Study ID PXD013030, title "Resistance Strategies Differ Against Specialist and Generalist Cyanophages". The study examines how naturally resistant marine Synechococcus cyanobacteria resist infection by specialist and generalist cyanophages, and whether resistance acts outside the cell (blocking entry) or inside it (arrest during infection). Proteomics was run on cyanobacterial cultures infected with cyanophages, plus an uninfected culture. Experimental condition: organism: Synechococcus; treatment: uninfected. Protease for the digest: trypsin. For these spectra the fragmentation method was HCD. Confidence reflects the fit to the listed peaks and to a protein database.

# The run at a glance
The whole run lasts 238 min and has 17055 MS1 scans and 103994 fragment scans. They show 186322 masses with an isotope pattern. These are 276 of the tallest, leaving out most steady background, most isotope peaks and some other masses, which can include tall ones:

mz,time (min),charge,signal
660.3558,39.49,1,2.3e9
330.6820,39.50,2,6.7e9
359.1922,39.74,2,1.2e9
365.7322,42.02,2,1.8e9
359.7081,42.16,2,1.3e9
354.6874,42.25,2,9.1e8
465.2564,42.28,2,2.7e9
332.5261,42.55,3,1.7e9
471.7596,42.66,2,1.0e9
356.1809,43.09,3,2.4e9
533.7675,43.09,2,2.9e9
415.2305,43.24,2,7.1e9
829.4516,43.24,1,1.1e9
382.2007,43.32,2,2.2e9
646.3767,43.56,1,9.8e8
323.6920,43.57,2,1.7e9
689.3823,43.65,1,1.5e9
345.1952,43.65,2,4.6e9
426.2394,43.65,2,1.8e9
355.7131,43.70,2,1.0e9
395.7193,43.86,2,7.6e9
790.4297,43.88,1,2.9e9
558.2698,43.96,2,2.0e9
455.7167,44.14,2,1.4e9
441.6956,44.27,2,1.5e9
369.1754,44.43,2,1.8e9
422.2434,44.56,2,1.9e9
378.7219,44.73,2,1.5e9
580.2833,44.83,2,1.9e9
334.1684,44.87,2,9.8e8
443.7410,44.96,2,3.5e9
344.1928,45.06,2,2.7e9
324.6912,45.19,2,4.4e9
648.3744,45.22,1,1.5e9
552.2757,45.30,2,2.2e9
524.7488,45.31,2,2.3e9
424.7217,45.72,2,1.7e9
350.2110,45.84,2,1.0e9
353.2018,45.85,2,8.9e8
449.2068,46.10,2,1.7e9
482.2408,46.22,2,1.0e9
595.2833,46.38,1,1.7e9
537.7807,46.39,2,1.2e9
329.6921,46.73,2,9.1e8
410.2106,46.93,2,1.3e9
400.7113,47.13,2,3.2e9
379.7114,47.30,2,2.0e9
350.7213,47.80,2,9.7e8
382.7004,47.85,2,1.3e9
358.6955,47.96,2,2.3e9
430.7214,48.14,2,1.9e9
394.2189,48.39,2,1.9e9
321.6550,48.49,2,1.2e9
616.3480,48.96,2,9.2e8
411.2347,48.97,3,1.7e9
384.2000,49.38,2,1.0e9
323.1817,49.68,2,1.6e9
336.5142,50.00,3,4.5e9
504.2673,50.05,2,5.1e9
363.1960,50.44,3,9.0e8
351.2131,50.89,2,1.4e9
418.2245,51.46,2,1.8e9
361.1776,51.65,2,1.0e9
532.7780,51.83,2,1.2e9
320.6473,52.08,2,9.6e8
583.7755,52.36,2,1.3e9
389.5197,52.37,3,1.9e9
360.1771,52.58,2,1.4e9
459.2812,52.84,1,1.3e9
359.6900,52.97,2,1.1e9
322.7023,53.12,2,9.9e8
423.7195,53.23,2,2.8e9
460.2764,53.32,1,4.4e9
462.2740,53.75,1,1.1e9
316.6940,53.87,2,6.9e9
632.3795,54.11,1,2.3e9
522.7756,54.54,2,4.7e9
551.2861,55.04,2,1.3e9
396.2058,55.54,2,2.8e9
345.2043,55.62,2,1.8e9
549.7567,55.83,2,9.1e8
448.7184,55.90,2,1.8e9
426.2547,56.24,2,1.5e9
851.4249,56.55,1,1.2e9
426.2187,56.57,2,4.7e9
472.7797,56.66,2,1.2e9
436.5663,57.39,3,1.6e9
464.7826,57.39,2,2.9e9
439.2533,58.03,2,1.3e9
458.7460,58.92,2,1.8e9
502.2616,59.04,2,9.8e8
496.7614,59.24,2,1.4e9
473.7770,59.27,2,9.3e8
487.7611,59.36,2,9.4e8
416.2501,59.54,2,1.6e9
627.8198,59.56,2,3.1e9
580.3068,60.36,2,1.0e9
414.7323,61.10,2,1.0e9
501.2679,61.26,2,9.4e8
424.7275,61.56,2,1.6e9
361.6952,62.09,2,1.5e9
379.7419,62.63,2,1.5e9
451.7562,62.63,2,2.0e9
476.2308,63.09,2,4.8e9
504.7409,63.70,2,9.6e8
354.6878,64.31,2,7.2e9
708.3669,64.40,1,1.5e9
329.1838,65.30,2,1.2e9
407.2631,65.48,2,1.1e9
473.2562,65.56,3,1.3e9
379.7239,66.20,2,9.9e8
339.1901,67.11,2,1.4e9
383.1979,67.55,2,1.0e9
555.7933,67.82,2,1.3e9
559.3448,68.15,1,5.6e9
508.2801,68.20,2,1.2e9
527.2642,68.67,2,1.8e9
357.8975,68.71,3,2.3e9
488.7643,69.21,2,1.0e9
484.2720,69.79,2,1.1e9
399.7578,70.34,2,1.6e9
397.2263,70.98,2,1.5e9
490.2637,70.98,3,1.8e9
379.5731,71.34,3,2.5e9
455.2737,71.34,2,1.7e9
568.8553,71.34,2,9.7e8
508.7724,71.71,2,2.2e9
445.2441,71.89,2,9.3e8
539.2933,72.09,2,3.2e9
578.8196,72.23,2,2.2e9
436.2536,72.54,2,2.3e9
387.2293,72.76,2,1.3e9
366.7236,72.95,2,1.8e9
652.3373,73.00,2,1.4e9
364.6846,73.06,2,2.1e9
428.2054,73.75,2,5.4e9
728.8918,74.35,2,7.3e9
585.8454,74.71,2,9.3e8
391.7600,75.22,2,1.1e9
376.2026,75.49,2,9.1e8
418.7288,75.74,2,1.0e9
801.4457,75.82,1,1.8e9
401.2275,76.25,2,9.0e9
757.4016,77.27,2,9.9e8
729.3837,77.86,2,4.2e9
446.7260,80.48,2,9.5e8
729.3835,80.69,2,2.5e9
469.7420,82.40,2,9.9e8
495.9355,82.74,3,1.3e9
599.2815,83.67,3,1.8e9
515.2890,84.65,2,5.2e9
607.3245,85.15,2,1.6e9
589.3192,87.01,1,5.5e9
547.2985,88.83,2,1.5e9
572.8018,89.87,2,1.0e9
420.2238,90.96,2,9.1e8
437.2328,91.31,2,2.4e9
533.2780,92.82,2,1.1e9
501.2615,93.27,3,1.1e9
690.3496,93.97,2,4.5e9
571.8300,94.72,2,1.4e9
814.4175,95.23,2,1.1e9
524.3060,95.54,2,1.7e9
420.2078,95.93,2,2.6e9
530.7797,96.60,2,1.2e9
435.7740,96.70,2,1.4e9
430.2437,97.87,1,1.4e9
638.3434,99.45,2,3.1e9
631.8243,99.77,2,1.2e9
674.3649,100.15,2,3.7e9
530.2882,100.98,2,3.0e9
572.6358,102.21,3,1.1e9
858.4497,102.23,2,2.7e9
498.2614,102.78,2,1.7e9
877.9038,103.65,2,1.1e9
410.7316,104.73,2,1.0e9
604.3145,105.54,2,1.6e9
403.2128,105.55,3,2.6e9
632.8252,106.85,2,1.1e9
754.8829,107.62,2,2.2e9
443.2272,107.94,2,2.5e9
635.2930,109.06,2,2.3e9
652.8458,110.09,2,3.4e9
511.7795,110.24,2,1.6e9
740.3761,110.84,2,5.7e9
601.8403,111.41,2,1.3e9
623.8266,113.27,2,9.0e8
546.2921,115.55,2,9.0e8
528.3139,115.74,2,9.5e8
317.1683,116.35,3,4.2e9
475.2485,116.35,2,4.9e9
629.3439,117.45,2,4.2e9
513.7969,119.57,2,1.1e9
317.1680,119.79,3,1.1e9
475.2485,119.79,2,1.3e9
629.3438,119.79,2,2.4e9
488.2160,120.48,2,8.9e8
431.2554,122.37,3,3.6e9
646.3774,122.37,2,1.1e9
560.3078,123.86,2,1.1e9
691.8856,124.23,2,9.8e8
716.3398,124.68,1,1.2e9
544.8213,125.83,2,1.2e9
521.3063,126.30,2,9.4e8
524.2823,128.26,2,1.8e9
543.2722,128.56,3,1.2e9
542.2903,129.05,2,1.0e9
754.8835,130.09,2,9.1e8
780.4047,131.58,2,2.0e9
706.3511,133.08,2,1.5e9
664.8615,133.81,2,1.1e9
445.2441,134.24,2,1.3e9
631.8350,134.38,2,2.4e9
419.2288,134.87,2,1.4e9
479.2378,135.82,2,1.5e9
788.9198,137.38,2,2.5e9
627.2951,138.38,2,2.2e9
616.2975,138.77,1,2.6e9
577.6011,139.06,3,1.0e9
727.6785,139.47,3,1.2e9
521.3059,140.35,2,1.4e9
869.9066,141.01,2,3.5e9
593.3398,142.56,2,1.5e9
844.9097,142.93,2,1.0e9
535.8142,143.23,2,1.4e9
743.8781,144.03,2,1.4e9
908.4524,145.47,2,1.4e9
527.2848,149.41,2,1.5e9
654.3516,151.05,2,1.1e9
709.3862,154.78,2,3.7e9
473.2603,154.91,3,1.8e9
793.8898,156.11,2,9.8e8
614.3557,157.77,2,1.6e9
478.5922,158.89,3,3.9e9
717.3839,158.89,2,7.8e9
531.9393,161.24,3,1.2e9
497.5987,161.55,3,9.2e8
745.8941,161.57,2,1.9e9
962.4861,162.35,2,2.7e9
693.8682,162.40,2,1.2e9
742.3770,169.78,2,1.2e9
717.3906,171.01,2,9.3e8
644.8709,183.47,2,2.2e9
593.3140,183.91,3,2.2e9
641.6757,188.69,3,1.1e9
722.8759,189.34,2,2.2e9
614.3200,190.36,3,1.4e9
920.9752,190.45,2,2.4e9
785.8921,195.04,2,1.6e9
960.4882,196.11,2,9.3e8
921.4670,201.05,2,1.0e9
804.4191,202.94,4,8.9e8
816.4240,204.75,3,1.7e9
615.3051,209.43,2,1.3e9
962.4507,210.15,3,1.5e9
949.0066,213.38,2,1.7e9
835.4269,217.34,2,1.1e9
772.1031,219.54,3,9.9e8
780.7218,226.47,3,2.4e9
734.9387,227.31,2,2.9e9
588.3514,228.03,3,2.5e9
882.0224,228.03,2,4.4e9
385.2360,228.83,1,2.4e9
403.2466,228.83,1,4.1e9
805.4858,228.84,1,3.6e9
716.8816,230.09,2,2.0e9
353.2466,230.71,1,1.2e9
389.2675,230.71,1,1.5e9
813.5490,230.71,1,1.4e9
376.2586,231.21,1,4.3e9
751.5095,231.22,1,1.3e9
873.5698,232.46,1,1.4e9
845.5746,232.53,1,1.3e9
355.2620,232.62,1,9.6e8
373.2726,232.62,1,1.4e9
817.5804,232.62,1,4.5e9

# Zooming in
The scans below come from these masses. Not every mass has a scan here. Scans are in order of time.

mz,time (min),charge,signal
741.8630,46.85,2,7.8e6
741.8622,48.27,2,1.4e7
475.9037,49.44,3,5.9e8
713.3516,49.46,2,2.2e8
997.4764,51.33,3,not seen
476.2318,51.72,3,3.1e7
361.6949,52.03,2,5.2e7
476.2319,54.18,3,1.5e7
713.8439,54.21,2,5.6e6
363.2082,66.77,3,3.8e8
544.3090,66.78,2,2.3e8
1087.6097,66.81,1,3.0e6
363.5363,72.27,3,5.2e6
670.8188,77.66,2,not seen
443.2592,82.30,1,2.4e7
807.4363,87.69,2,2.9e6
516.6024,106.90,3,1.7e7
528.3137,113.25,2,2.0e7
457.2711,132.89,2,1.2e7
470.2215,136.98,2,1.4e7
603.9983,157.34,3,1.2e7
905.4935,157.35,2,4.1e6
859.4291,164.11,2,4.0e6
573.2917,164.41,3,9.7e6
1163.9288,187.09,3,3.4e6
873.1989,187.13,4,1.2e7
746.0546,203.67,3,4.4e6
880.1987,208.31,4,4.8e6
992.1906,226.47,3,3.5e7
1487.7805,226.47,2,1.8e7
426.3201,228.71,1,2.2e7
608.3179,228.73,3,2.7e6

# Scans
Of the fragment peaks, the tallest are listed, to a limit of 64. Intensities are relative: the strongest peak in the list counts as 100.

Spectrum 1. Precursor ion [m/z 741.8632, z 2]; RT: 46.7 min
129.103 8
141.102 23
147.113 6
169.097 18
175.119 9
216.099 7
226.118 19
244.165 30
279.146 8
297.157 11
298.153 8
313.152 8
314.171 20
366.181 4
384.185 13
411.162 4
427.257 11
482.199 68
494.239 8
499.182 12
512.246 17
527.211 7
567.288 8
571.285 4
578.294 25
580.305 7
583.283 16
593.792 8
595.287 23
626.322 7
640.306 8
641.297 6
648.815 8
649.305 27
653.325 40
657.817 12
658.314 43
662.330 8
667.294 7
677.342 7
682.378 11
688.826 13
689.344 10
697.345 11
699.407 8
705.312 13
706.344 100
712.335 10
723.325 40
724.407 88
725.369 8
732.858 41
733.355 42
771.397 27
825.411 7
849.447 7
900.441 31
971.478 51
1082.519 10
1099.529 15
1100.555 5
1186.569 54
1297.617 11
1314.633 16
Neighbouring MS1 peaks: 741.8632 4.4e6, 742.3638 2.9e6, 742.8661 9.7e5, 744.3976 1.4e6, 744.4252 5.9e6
Fragment assignments:
129.103,y1-H2O
141.102,a2
147.113,y1
169.097,b2
216.099,int(QS)
226.118,int(PQ)
279.146,b3-H2O
297.157,b3
313.152,int(PQS)
314.171,int(AEI)
366.181,b4-H2O
384.185,b4
411.162,int(SEH(+57.02))
494.239,b5-H2O
512.246,b5
571.285,y4
583.283,b6
593.792,y10 2+
640.306,y5-H2O
648.815,y11-H2O 2+
649.305,y11-NH3 2+
657.817,y11 2+
658.314,y5
697.345,y12-H2O 2+
706.344,y12 2+
732.858,parent-H2O 2+
733.355,parent-NH3 2+
771.397,y6
825.411,b8
900.441,y7
971.478,y8
1082.519,y9-NH3
1099.529,y9
1186.569,y10
1314.633,y11
ID: APQSQAEISEH(+57.02)TK (about even, 60%); alternatively APQSQAEISE(+57.02)HTK (less likely, 15%); alternatively another sequence or form (less likely, 25%)
Too few site-determining ions to place the modification firmly.

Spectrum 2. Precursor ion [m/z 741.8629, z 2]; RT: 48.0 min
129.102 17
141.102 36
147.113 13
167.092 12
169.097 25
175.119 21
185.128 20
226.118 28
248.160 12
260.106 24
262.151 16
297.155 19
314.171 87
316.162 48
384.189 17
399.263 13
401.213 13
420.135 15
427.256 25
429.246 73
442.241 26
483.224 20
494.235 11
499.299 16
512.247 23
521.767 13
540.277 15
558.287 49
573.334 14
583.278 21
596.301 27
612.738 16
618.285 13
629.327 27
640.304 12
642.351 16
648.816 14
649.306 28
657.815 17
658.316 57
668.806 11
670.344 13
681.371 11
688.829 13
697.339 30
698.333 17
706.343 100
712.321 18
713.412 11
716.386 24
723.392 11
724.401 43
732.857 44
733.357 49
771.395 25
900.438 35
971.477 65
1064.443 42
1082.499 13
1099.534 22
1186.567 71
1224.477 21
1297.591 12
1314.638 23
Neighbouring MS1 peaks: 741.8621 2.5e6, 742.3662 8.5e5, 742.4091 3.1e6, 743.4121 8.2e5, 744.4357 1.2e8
Fragment assignments:
129.102,y1-H2O
141.102,a2
147.113,y1
169.097,b2
226.118,int(PQ)
248.160,y2
297.155,b3
314.171,int(AEI)
384.189,b4
442.241,y3
494.235,b5-H2O
512.247,b5
583.278,b6
618.285,b11 2+
640.304,y5-H2O
648.816,y11-H2O 2+
649.306,y11-NH3 2+
657.815,y11 2+
658.316,y5
668.806,b12 2+
697.339,y12-H2O 2+
706.343,y12 2+
712.321,b7
732.857,parent-H2O 2+
733.357,parent-NH3 2+
771.395,y6
900.438,y7
971.477,y8
1082.499,y9-NH3
1099.534,y9
1186.567,y10
1297.591,y11-NH3
1314.638,y11
ID: APQSQAEISEH(+57.02)TK (more likely than not, 75%); alternatively another sequence or form (less likely, 25%)

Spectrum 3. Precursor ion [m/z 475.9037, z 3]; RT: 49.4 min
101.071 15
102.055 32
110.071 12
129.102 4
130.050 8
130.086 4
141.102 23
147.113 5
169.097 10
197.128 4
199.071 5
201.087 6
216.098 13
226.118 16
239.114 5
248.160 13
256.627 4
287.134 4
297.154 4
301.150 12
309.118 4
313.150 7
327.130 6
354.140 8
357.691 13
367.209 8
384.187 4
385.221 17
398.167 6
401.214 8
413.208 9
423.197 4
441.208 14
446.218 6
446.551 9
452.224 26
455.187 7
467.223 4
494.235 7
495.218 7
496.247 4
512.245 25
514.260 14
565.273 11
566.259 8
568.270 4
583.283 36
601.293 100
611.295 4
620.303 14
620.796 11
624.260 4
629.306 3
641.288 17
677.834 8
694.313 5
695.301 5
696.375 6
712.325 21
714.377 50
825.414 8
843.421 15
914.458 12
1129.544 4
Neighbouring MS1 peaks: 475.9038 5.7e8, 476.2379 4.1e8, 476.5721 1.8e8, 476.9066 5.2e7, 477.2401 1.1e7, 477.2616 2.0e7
Fragment assignments:
101.071,immonium Q
102.055,immonium E
110.071,immonium H
129.102,y1-H2O
130.086,y1-NH3
141.102,a2
147.113,y1
169.097,b2
201.087,int(AE)
216.098,int(QS)
226.118,int(PQ)
239.114,int(HT)
248.160,y2
287.134,int(SQA)
297.154,b3
301.150,y5 2+
313.150,int(PQS)
354.140,int(SEH)
357.691,y6 2+
367.209,y3-H2O
384.187,b4
385.221,y3
413.208,y7-H2O 2+
441.208,int(PQSQ)
452.224,y12 3+
455.187,int(SEHT)
467.223,int(ISEH)
494.235,b5-H2O
495.218,b5-NH3
496.247,y4-H2O
512.245,b5
514.260,y4
565.273,y10 2+
566.259,b6-NH3
583.283,b6
601.293,y5
620.303,y11-H2O 2+
620.796,y11-NH3 2+
629.306,y11 2+
641.288,int(PQSQAE)
677.834,y12 2+
694.313,b7-H2O
695.301,b7-NH3
712.325,b7
714.377,y6
825.414,b8
843.421,y7
914.458,y8
1129.544,y10
ID: APQSQAEISEHTK (almost certain, 99%)

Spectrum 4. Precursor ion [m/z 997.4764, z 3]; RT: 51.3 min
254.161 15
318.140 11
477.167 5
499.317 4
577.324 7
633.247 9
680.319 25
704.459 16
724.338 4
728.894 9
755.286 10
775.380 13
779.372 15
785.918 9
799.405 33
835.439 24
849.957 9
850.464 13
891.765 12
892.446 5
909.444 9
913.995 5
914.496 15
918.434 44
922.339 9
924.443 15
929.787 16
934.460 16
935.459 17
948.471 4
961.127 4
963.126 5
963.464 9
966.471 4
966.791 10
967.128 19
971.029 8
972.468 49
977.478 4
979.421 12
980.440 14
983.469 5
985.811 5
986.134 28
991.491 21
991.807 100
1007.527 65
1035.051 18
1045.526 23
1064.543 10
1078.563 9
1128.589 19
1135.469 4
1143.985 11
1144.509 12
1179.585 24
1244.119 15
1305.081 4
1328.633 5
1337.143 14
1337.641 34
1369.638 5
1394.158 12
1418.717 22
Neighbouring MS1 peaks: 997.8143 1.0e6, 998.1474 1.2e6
Fragment assignments:
254.161,b2
318.140,y3
499.317,b9 2+
633.247,y6
704.459,b6
728.894,b13 2+
785.918,b14 2+
849.957,b15 2+
850.464,b15 2+ isotope
913.995,b16 2+
922.339,y9
971.029,b17 2+
991.807,parent-NH3 3+
1035.051,b18 2+
1078.563,b19 2+
1135.469,y21-NH3 2+
1143.985,y21 2+
1179.585,b21 2+
1244.119,b22 2+
1305.081,y24 2+
1328.633,b24-NH3 2+
1337.143,b24 2+
1337.641,b24 2+ isotope
1394.158,b25 2+
ID: RPKPPKPPVNSEENKQNQSSDEGENQG (almost certain, 99%)

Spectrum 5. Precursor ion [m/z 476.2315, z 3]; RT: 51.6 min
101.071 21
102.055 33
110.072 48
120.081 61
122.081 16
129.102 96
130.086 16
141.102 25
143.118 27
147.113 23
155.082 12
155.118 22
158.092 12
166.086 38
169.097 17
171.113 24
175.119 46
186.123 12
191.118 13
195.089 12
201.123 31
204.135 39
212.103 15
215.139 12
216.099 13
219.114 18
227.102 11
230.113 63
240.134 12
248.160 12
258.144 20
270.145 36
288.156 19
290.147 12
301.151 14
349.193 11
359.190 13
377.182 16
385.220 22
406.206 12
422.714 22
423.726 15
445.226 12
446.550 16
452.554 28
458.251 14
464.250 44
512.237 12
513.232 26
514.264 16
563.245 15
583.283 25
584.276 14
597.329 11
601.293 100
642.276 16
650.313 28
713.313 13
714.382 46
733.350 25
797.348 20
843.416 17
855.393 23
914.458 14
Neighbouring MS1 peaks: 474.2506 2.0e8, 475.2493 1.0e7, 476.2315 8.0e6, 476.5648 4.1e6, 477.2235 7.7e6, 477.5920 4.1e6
Against scan 3, this peptide measures about 0.98 Da heavier. The peaks in common include scan 3's y2, y3, y4, y5, y5 2+, y6, y7 and y8. Shifted by that mass, divided by the ion's charge: scan 3's b5 to 513.232, b6 to 584.276, b7 to 713.313, y12 3+ to 452.554.
Fragment assignments:
101.071,immonium Q
102.055,immonium E
110.072,immonium H
129.102,y1-H2O
130.086,y1-NH3
141.102,a2
147.113,y1
169.097,b2
248.160,y2
301.151,y5 2+
385.220,y3
452.554,y12 3+
513.232,b5
514.264,y4
583.283,y5-H2O
584.276,b6
601.293,y5
642.276,int(PQSQ(+0.98)AE)
713.313,b7
714.382,y6
843.416,y7
914.458,y8
ID: APQSQ(+0.98)AEISEHTK (about even, 55%); alternatively APQ(+0.98)SQAEISEHTK (about even, 45%)
Too few site-determining ions to place the modification firmly.

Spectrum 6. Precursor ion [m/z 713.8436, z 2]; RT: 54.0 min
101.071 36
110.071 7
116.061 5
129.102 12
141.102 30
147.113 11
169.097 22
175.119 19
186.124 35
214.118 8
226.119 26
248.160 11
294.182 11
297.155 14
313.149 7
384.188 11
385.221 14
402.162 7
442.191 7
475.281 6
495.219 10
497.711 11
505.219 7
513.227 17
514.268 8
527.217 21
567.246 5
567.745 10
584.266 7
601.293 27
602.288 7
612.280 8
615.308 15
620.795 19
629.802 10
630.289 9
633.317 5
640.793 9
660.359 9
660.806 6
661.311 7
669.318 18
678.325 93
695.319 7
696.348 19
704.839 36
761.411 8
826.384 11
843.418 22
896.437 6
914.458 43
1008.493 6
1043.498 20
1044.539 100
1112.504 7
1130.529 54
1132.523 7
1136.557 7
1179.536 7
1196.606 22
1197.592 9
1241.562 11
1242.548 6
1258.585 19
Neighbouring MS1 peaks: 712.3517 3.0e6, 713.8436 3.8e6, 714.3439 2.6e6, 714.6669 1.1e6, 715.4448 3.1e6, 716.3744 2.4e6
Compared with scan 3, this peptide measures about 0.98 Da heavier. The peaks in common include that scan's b4, y1, y2, y3, y4, y5, y7 and y8. Shifted by that mass, divided by the ion's charge: scan 3's b5 to 513.227, b6 to 584.266, b8 to 826.384, y10 to 1130.529, y11 2+ to 629.802.
Fragment assignments:
101.071,immonium Q
110.071,immonium H
129.102,y1-H2O
141.102,a2
147.113,y1
169.097,b2
226.119,int(PQ)
248.160,y2
297.155,b3
313.149,int(PQS)
384.188,b4
385.221,y3
442.191,int(PQSQ(+0.98))
495.219,b5-H2O
513.227,b5
514.268,y4
567.246,b6-NH3
584.266,b6
601.293,y5
620.795,y11-H2O 2+
629.802,y11 2+
640.793,b12 2+
669.318,y12-H2O 2+
678.325,y12 2+
704.839,parent-H2O 2+
826.384,b8
843.418,y7
896.437,y8-H2O
914.458,y8
1043.498,y9
1130.529,y10
1179.536,b11
1241.562,y11-NH3
1258.585,y11
ID: APQSQ(+0.98)AEISEHTK (almost certain, 99%)

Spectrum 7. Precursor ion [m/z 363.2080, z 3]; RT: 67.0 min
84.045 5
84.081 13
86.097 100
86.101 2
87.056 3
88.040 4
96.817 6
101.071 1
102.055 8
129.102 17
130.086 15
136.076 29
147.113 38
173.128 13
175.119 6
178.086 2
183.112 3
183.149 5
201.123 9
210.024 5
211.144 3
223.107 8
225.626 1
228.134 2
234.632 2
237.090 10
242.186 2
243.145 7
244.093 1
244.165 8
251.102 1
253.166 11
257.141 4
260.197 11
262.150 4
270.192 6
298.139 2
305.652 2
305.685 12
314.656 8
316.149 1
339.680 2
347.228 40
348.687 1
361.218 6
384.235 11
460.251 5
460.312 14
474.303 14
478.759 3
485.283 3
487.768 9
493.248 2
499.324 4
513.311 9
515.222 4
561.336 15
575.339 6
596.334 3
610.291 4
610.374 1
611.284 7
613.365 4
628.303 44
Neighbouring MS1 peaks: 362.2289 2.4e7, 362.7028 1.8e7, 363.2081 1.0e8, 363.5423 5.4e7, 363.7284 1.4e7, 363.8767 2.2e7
Fragment assignments:
84.045,immonium E-H2O
84.081,immonium K-NH3
86.097,immonium L/I
87.056,immonium N
88.040,immonium D
102.055,immonium E
129.102,y1-H2O
130.086,y1-NH3
147.113,y1
173.128,int(IS-CO)
183.112,int(IS-H2O)
201.123,int(IS)
242.186,y2-H2O
244.093,int(NE)
253.166,b2-NH3
257.141,b4 2+
260.197,y2
270.192,b2
298.139,int(DIS-H2O)
305.652,b5-H2O 2+
314.656,b5 2+
316.149,int(DIS)
347.228,y3
384.235,b3
460.312,y4
478.759,y8-H2O 2+
487.768,y8 2+
515.222,int(RNED)
575.339,y5
610.291,b5-H2O
611.284,b5-NH3
628.303,b5
ID: LRNEDISLK (almost certain, 99%)

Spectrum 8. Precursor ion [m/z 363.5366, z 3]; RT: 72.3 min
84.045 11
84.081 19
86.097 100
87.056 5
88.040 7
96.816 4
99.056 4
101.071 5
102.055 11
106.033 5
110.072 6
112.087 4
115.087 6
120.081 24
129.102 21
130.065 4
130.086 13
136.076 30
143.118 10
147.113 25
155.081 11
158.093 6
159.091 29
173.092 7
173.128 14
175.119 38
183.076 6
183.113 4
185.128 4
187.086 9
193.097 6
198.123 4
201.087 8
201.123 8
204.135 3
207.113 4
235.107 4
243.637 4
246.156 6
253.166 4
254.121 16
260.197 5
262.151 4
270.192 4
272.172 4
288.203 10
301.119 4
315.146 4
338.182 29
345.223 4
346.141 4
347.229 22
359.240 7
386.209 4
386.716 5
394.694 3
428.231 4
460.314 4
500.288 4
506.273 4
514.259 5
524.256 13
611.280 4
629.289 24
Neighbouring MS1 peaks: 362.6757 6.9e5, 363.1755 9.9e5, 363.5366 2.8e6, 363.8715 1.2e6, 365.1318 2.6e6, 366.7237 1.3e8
Relative to scan 7, this peptide measures about 0.99 Da heavier. Recurring here: that scan's b2, y1, y2, y3 and y4. Shifted by that mass, divided by the ion's charge: scan 7's b5 to 629.289, b5 2+ to 315.146.
Fragment assignments:
84.045,immonium E-H2O
84.081,immonium K-NH3
86.097,immonium L/I
88.040,immonium D
102.055,immonium E
112.087,immonium R-NH3
129.102,y1-H2O
130.086,y1-NH3
147.113,y1
253.166,b2-NH3
260.197,y2
270.192,b2
315.146,b5 2+
347.229,y3
460.314,y4
514.259,b4
611.280,b5-H2O
629.289,b5
ID: LRN(+0.98)EDISLK (highly likely, 95%)

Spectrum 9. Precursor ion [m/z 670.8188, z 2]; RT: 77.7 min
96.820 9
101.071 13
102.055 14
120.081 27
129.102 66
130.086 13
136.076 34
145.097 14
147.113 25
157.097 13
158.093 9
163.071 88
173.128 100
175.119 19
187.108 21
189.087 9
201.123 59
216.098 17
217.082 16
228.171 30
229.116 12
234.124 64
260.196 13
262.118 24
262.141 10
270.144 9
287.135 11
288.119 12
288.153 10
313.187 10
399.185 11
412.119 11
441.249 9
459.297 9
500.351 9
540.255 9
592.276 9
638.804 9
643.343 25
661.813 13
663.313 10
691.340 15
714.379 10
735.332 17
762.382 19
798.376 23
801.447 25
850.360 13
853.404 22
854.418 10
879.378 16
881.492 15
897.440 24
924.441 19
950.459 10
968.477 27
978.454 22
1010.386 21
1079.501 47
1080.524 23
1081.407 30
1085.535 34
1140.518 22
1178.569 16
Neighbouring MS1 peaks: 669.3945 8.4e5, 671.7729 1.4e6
Fragment assignments:
102.055,immonium E
136.076,immonium Y
163.071,y2
173.128,a2
201.123,b2
262.141,y3
270.144,b3-H2O
288.119,int(SEA)
288.153,b3
399.185,b4-H2O
540.255,b10 2+
661.813,parent-H2O 2+
853.404,y8
924.441,y9
950.459,b9
1079.501,b10
1140.518,y11
1178.569,b11
ID: SLSEAGNKYEVSG (almost certain, 99%)

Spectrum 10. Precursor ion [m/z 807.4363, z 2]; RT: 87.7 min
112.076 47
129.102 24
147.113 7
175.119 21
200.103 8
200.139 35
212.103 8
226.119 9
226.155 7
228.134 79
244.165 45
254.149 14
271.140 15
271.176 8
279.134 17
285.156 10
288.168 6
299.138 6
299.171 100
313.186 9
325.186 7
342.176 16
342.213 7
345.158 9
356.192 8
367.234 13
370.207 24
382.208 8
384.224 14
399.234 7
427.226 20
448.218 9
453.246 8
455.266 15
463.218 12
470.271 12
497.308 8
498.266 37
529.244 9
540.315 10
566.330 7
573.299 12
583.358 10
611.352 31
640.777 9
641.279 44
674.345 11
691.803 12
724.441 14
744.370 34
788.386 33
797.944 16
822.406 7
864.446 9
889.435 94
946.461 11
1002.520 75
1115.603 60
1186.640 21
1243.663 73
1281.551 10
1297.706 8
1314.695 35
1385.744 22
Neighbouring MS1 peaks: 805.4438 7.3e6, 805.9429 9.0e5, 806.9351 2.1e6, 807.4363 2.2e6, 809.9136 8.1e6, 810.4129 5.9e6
Fragment assignments:
175.119,y1
200.103,int(QA)
200.139,a2
228.134,b2
271.140,int(QAA)
271.176,a3
299.171,b3
342.213,a4
370.207,b4
399.234,a5
427.226,b5
470.271,a6
498.266,b6
797.944,parent-H2O 2+
1115.603,y10
1186.640,y11
1243.663,y12
1297.706,y13-NH3
1314.695,y13
1385.744,y14
ID: VQAAGAGADLISLRDR isolated at M+1 (less likely, 25%); alternatively another sequence or form (more likely than not, 75%)

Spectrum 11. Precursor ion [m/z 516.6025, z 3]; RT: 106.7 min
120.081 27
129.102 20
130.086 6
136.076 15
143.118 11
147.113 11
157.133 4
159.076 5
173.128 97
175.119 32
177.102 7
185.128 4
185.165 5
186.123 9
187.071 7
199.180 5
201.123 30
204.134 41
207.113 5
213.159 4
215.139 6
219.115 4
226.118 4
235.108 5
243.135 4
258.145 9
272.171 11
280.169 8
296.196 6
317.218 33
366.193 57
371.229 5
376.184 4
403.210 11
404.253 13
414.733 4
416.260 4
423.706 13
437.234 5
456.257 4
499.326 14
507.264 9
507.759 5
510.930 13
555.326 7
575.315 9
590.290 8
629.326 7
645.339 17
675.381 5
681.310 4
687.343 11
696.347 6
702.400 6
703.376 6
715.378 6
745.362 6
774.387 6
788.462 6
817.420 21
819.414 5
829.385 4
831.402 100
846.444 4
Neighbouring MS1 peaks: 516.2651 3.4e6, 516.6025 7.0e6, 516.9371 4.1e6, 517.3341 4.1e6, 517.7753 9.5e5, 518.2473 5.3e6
Fragment assignments:
120.081,immonium F
175.119,y1
280.169,y4 2+
366.193,y6 2+
423.706,y7 2+
456.257,b4
510.930,parent-NH3 3+
555.326,b5
687.343,b12 2+
696.347,y12 2+
817.420,b7
829.385,y7-NH3
ID: RGEIVFN(+0.98)GDRLDR (almost certain, 99%)

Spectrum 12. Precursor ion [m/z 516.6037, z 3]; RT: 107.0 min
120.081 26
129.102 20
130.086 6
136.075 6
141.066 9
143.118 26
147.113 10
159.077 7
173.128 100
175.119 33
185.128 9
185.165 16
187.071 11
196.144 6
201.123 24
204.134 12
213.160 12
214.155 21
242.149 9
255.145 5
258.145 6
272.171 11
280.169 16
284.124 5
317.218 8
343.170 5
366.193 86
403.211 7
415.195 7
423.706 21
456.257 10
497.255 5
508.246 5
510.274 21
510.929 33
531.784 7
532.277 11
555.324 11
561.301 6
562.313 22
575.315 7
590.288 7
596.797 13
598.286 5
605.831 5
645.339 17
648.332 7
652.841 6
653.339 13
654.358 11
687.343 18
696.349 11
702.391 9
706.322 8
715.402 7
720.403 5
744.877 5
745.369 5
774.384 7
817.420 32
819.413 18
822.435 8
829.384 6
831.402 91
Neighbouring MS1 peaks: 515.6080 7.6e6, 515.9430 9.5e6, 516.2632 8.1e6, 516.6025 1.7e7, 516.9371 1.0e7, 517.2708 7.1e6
The same precursor as scan 11 and at about the same time. Shared peaks include scan 11's b5, b7, b12 2+, y1, y4 2+, y6 2+, y7 2+ and y12 2+.
Fragment assignments:
120.081,immonium F
175.119,y1
280.169,y4 2+
343.170,b3
366.193,y6 2+
415.195,y7-NH3 2+
423.706,y7 2+
456.257,b4
510.929,parent-NH3 3+
555.324,b5
687.343,b12 2+
696.349,y12 2+
702.391,b6
817.420,b7
829.384,y7-NH3
ID: RGEIVFN(+0.98)GDRLDR (almost certain, 99%)

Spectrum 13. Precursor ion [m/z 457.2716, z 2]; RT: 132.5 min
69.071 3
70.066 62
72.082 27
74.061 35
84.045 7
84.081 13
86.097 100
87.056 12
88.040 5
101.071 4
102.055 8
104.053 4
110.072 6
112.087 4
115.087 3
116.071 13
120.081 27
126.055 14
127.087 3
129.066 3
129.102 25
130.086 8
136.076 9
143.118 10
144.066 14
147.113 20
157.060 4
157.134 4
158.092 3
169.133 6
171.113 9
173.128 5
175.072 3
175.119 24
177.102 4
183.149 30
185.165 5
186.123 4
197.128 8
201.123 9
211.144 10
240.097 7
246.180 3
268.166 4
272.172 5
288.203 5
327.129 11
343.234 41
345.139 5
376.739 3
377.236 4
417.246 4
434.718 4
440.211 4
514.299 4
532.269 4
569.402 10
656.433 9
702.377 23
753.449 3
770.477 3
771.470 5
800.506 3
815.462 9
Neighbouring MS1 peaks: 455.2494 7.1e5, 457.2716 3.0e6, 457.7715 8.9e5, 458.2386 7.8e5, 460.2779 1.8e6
Fragment assignments:
70.066,immonium P
72.082,immonium V
74.061,immonium T
84.081,immonium K-NH3
86.097,immonium L/I
87.056,immonium N
116.071,a1
129.102,y1-H2O
130.086,y1-NH3
144.066,b1
147.113,y1
169.133,int(PV-CO)
173.128,int(SL-CO)
183.149,int(LP-CO)
197.128,int(PV)
201.123,int(SL)
211.144,int(LP)
240.097,b2-H2O
246.180,y2
327.129,b3-H2O
343.234,y3
345.139,b3
376.739,y7-H2O 2+
440.211,b4-H2O
569.402,y5
656.433,y6
753.449,y7-NH3
770.477,y7
ID: (+42.01)-TNSLLPVK (almost certain, 99%)

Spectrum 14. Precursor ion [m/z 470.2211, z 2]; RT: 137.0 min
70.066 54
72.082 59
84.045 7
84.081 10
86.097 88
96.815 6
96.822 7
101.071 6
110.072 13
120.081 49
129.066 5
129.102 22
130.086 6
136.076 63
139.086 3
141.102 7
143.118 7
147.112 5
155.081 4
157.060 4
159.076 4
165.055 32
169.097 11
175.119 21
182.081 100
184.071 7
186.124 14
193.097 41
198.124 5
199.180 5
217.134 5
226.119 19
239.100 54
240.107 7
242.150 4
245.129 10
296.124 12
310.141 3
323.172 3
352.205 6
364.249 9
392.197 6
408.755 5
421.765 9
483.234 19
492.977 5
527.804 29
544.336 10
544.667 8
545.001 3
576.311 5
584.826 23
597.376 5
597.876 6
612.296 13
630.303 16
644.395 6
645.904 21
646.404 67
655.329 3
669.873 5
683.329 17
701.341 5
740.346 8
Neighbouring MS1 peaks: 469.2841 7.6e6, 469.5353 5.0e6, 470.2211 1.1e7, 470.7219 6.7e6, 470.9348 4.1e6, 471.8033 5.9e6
Fragment assignments:
70.066,immonium P
110.072,immonium H
120.081,immonium F
136.076,immonium Y
182.081,y1
239.100,y2
310.141,y3
392.197,int(PFF)
483.234,b4
612.296,b5-H2O
630.303,b5
683.329,b6-H2O
701.341,b6
740.346,b7-H2O
ID: HTPFFAGY (highly likely, 90%)

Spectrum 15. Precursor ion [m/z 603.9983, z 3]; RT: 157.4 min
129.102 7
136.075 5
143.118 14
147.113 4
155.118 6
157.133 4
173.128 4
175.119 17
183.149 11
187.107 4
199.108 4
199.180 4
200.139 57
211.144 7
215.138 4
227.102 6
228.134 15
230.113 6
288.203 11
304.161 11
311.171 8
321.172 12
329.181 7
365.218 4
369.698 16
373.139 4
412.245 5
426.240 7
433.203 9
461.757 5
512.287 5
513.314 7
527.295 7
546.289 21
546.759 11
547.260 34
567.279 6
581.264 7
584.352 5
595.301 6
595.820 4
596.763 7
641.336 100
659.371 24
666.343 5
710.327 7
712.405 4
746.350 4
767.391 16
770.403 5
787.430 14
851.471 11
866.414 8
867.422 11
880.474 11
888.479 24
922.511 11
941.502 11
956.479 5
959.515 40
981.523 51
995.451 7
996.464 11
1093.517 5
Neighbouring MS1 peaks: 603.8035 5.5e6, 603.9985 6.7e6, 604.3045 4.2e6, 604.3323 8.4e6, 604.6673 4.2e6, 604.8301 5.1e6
Fragment assignments:
175.119,y1
183.149,int(PL-CO)
211.144,int(PL)
230.113,int(TQ)
304.161,y2
321.172,b5 2+
369.698,b6 2+
426.240,b7 2+
433.203,y3
461.757,b8 2+
512.287,b9 2+
527.295,b4
546.289,y4
641.336,b5
659.371,y5
770.403,y6-NH3
787.430,y6
851.471,b7
888.479,y7
922.511,b8
941.502,y8-H2O
959.515,y8
ID: RQLENPLATQLLEER (almost certain, 99%)

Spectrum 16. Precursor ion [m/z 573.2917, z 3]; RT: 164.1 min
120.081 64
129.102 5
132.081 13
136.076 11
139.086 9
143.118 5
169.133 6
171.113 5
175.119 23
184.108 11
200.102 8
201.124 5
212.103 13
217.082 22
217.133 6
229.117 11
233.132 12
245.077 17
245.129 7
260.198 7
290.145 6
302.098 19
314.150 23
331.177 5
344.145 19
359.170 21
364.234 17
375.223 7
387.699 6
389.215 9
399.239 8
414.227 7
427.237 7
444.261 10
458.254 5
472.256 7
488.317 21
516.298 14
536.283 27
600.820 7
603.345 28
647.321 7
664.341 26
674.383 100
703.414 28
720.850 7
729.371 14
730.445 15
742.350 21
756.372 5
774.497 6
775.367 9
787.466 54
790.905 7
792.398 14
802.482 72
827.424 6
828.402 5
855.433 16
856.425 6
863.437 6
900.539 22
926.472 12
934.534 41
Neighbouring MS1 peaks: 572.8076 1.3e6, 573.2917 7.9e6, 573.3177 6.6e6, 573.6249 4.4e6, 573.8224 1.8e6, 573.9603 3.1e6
Fragment assignments:
120.081,immonium F
129.102,a2
139.086,b2-H2O
175.119,y1
212.103,b4 2+
290.145,y2
387.699,y6-H2O 2+
389.215,y3
536.283,y4
647.321,y5-NH3
664.341,y5
742.350,b7
775.367,y6-NH3
792.398,y6
855.433,b8
863.437,y7
926.472,b9
ID: VGEHTFALAQQFVDR (almost certain, 99%)

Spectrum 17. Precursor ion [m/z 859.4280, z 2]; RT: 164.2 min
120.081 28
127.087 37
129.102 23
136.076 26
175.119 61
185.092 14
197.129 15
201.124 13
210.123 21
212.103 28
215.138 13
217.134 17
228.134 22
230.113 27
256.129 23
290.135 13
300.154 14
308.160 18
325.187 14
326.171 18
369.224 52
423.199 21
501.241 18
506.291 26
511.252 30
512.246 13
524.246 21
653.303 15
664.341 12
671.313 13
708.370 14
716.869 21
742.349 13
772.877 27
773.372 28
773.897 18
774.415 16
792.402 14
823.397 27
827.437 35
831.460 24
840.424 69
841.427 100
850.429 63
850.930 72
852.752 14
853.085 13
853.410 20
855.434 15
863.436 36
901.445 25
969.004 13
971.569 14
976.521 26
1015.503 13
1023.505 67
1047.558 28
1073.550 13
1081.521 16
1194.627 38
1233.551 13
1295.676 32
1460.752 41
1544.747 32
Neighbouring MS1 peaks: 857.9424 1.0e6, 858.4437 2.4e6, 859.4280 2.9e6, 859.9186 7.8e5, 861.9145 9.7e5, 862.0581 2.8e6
The same neutral mass as scan 16, at another charge and at about the same time. The peaks in common include that scan's b7, b8, y1, y5, y6 and y7.
Fragment assignments:
120.081,immonium F
129.102,a2
175.119,y1
423.199,b4
524.246,b5
653.303,b6-H2O
664.341,y5
671.313,b6
716.869,y12 2+
742.349,b7
772.877,y13-NH3 2+
773.372,y13-NH3 2+ isotope
792.402,y6
827.437,a8
850.429,parent-H2O 2+
850.930,parent-NH3 2+
855.434,b8
863.436,y7
976.521,y8
1047.558,y9
1194.627,y10
1295.676,y11
1544.747,y13-NH3
ID: VGEHTFALAQQFVDR (highly likely, 90%)

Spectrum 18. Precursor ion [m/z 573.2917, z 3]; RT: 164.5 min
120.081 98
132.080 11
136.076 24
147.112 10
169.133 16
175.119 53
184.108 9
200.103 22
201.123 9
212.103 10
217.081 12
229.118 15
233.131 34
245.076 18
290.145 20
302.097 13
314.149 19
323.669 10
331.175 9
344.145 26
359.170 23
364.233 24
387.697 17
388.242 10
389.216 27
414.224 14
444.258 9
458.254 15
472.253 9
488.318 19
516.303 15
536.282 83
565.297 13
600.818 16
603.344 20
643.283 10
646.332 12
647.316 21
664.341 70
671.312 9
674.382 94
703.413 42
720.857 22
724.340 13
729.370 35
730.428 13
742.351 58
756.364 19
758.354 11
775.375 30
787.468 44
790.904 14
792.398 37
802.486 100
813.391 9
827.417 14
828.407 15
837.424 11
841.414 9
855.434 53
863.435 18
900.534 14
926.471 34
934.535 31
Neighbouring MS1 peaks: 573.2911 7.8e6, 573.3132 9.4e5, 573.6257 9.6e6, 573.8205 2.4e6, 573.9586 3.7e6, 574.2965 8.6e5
Same precursor as scan 16 and at about the same time. The peaks in common include scan 16's b9, y1, y2, y3, y4, y5, y6 and y7.
Fragment assignments:
120.081,immonium F
175.119,y1
200.103,int(AQ)
212.103,b4 2+
290.145,y2
323.669,y5-H2O 2+
387.697,y6-H2O 2+
389.216,y3
536.282,y4
646.332,y5-H2O
647.316,y5-NH3
664.341,y5
671.312,b6
724.340,b7-H2O
742.351,b7
775.375,y6-NH3
792.398,y6
837.424,b8-H2O
855.434,b8
863.435,y7
926.471,b9
ID: VGEHTFALAQQFVDR (almost certain, 99%)

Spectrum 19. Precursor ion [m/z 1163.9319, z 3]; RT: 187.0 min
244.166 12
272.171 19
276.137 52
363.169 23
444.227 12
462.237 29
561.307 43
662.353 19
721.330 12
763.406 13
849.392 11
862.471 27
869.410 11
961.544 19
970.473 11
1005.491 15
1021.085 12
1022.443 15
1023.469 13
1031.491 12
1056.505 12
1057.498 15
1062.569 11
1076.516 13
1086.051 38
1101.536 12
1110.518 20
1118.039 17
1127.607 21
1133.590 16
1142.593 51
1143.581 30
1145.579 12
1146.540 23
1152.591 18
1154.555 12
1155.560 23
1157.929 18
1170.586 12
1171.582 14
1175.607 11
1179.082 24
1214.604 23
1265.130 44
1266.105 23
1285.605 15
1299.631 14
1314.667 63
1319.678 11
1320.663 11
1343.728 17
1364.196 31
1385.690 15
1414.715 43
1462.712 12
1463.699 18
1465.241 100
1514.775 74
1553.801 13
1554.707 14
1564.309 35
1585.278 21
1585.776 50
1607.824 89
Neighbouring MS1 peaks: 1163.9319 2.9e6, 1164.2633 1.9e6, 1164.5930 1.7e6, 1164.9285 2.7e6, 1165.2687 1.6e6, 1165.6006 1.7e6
Fragment assignments:
276.137,b2
363.169,b3
444.227,b4-H2O
462.237,b4
561.307,b5
662.353,b6
763.406,b7
862.471,b8
961.544,b9
1086.051,y20 2+
1127.607,y10
1142.593,parent-CH4SO 3+
1157.929,parent-H2O 3+
1179.082,y22 2+
1214.604,y23 2+
1265.130,y24 2+
1314.667,y25 2+
1319.678,b13
1364.196,y26 2+
1414.715,y27 2+
1465.241,y28 2+
1514.775,y29 2+
1564.309,y30 2+
1585.776,b31-NH3 2+
1607.824,y31 2+
ID: M(+15.99)KSVVTTVVTAADAAGRFPSQNDLEAVQGNIQR (highly likely, 90%)

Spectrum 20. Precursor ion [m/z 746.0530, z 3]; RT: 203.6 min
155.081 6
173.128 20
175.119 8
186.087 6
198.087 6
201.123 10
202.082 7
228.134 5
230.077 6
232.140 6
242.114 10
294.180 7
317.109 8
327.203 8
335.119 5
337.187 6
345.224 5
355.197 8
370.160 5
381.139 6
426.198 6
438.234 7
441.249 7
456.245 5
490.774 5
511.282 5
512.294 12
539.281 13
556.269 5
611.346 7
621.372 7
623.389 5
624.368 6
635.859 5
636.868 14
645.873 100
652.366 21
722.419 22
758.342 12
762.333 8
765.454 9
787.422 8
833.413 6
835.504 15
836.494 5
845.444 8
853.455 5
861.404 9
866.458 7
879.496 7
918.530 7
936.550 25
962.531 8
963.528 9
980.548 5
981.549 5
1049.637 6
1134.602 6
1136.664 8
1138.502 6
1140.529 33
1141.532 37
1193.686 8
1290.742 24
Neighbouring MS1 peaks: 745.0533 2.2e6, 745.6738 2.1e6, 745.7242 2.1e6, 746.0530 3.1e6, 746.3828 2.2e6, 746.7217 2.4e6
Fragment assignments:
202.082,y3-H2O
317.109,y4-H2O
335.119,y4
381.139,b4-H2O
845.444,b18 2+
1134.602,b11
ID: EGPDLKPVQGLLGGAGAELVDGGS (about even, 60%); alternatively another sequence or form (about even, 40%)
Probably mixed in: TVPGSLTITYILGR (2+), giving y1 175.119, b2 201.123, y2 232.140, y3 345.224, b4 355.197, y5 621.372, y6 722.419, y7 835.504, y8 936.550, y9 1049.637, y10 1136.664, y11 1193.686, y12 1290.742

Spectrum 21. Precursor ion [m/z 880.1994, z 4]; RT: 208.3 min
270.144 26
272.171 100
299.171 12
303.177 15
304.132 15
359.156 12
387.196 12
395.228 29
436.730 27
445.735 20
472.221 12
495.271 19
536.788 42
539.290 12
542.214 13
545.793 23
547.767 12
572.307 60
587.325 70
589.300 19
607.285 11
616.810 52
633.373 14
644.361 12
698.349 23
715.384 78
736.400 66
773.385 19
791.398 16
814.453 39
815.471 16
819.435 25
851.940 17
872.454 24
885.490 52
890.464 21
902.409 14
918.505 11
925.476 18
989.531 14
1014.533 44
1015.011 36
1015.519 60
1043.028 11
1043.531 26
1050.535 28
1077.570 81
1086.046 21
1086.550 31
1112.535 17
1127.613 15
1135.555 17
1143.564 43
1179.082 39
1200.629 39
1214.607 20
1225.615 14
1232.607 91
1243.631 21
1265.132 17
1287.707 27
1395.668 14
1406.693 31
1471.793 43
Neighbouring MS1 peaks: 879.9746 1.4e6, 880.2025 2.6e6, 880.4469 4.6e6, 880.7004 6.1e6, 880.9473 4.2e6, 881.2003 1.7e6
Fragment assignments:
299.171,int(AVQ)
303.177,y2
304.132,b2
359.156,int(TAAD)
387.196,b7-H2O 2+
436.730,b8-H2O 2+
445.735,b8 2+
472.221,b4-H2O
495.271,b9 2+
536.788,b10-H2O 2+
545.793,b10 2+
572.307,b11-H2O 2+
587.325,y5
589.300,b5
715.384,y6
773.385,b7-H2O
791.398,b7
814.453,y7
851.940,b17 2+
872.454,b8-H2O
885.490,y8
890.464,b8
925.476,b18 2+
989.531,b9
1014.533,y9
1015.011,y18 2+
1015.519,y18 2+ isotope
1050.535,y19 2+
1086.046,y20 2+
1086.550,y20 2+ isotope
1127.613,y10
1143.564,y21 2+
1179.082,y22 2+
1214.607,y23 2+
1225.615,y11-NH3
1265.132,y24 2+
ID: M(+15.99)K(+27.99)SVVTTVVTAADAAGRFPSQNDLEAVQGNIQR (about even, 50%); alternatively M(+15.99)KS(+27.99)VVTTVVTAADAAGRFPSQNDLEAVQGNIQR (less likely, 35%); alternatively (+27.99)-M(+15.99)KSVVTTVVTAADAAGRFPSQNDLEAVQGNIQR (less likely, 5%)
Too few site-determining ions to place the modification firmly.

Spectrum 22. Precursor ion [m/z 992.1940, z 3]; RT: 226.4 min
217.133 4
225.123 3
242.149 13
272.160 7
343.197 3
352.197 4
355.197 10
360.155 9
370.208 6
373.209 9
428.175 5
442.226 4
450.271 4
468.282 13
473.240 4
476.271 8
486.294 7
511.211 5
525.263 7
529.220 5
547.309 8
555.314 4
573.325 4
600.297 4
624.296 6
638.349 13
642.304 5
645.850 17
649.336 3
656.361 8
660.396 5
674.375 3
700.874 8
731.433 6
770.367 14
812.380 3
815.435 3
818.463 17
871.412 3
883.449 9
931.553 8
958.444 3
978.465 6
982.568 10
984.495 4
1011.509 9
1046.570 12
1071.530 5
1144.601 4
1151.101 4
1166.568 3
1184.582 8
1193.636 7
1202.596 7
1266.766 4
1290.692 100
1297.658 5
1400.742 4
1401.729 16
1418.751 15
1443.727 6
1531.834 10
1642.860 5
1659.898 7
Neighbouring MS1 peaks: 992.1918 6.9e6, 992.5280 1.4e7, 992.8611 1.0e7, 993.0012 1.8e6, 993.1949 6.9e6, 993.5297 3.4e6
Fragment assignments:
242.149,int(IQ)
272.160,b3
343.197,int(QTI)
355.197,b4-H2O
360.155,int(PFD)
370.208,int(QIQ)
373.209,b4
428.175,int(PDSQ)
468.282,b5-H2O
473.240,int(PFDI)
476.271,y4
486.294,b5
547.309,y5
555.314,b6-H2O
573.325,b6
645.850,y12 2+
656.361,b7-H2O
660.396,y6
674.375,b7
700.874,y13-H2O 2+
731.433,y7
818.463,y8
931.553,y9
1046.570,y10
1151.101,y21 2+
1184.582,b12-H2O
1193.636,y11
1202.596,b12
1290.692,y12
1297.658,b13-H2O
1400.742,y13-H2O
1401.729,y13-NH3
1418.751,y13
1443.727,b14
1531.834,y14
1642.860,y15-NH3
1659.898,y15
ID: SLATLSTPDSQTIQIQPFDISALASIEK (almost certain, 99%)

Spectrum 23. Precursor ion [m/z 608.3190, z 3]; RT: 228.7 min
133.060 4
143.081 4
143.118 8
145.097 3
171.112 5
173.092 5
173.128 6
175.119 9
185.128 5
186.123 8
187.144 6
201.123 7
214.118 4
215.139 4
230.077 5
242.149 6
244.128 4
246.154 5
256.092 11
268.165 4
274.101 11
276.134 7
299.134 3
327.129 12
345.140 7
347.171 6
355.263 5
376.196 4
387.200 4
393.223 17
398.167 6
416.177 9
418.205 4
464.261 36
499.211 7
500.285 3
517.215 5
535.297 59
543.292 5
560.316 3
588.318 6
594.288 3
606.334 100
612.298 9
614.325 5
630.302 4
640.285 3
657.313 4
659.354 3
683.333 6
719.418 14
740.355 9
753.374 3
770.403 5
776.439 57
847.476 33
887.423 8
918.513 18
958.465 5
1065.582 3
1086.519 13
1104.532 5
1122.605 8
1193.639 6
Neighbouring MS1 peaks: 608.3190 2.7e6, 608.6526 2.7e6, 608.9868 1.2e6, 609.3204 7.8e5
Fragment assignments:
143.081,int(AA)
143.118,int(GI-CO)
145.097,int(TA-CO)
171.112,int(GI)
173.092,int(TA)
175.119,y1
185.128,int(IA)
187.144,int(TI-CO)
214.118,int(AAA)
215.139,int(TI)
242.149,int(IAG)
244.128,int(TAA)
246.154,y2
256.092,b3-H2O
274.101,b3
276.134,int(AGF)
327.129,b4-H2O
345.140,b4
347.171,int(AGFA)
376.196,y3-NH3
393.223,y3
398.167,b5-H2O
416.177,b5
464.261,y4
499.211,b6-H2O
535.297,y5
606.334,y6
612.298,b7-H2O
630.302,b7
683.333,b8-H2O
719.418,y7
740.355,b9-H2O
776.439,y8
847.476,y9
887.423,b10-H2O
918.513,y10
958.465,b11-H2O
1065.582,y11
1086.519,b13-H2O
1104.532,b13
1122.605,y12
1193.639,y13
ID: GDTAATIAGFAAGIAAAFAR (almost certain, 99%)

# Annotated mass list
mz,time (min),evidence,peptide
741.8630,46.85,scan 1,APQSQAEISEH(+57.02)TK (uncertain)
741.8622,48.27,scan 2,APQSQAEISEH(+57.02)TK (uncertain)
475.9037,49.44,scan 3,APQSQAEISEHTK
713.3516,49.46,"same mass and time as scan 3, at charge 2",APQSQAEISEHTK
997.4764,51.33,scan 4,RPKPPKPPVNSEENKQNQSSDEGENQG
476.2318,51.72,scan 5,APQSQ(+0.98)AEISEHTK (site uncertain)
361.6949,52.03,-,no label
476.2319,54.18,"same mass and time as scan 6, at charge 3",APQSQ(+0.98)AEISEHTK
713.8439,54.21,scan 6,APQSQ(+0.98)AEISEHTK
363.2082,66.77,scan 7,LRNEDISLK
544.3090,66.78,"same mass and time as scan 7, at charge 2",LRNEDISLK
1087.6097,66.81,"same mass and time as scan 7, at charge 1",LRNEDISLK
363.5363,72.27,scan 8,LRN(+0.98)EDISLK
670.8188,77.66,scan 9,SLSEAGNKYEVSG
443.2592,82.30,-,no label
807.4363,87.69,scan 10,VQAAGAGADLISLRDR isolated at M+1 (only a guess)
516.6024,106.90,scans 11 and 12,RGEIVFN(+0.98)GDRLDR
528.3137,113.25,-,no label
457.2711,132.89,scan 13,(+42.01)-TNSLLPVK
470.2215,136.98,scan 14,HTPFFAGY
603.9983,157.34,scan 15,RQLENPLATQLLEER
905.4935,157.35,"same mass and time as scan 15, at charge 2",RQLENPLATQLLEER
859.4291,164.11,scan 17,VGEHTFALAQQFVDR
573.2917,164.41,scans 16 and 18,VGEHTFALAQQFVDR
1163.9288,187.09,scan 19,M(+15.99)KSVVTTVVTAADAAGRFPSQNDLEAVQGNIQR
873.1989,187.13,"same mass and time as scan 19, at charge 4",M(+15.99)KSVVTTVVTAADAAGRFPSQNDLEAVQGNIQR
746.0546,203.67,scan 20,EGPDLKPVQGLLGGAGAELVDGGS (uncertain)
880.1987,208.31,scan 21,M(+15.99)K(+27.99)SVVTTVVTAADAAGRFPSQNDLEAVQGNIQR (site uncertain)
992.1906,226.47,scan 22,SLATLSTPDSQTIQIQPFDISALASIEK
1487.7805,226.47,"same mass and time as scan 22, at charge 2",SLATLSTPDSQTIQIQPFDISALASIEK
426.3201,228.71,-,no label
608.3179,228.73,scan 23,GDTAATIAGFAAGIAAAFAR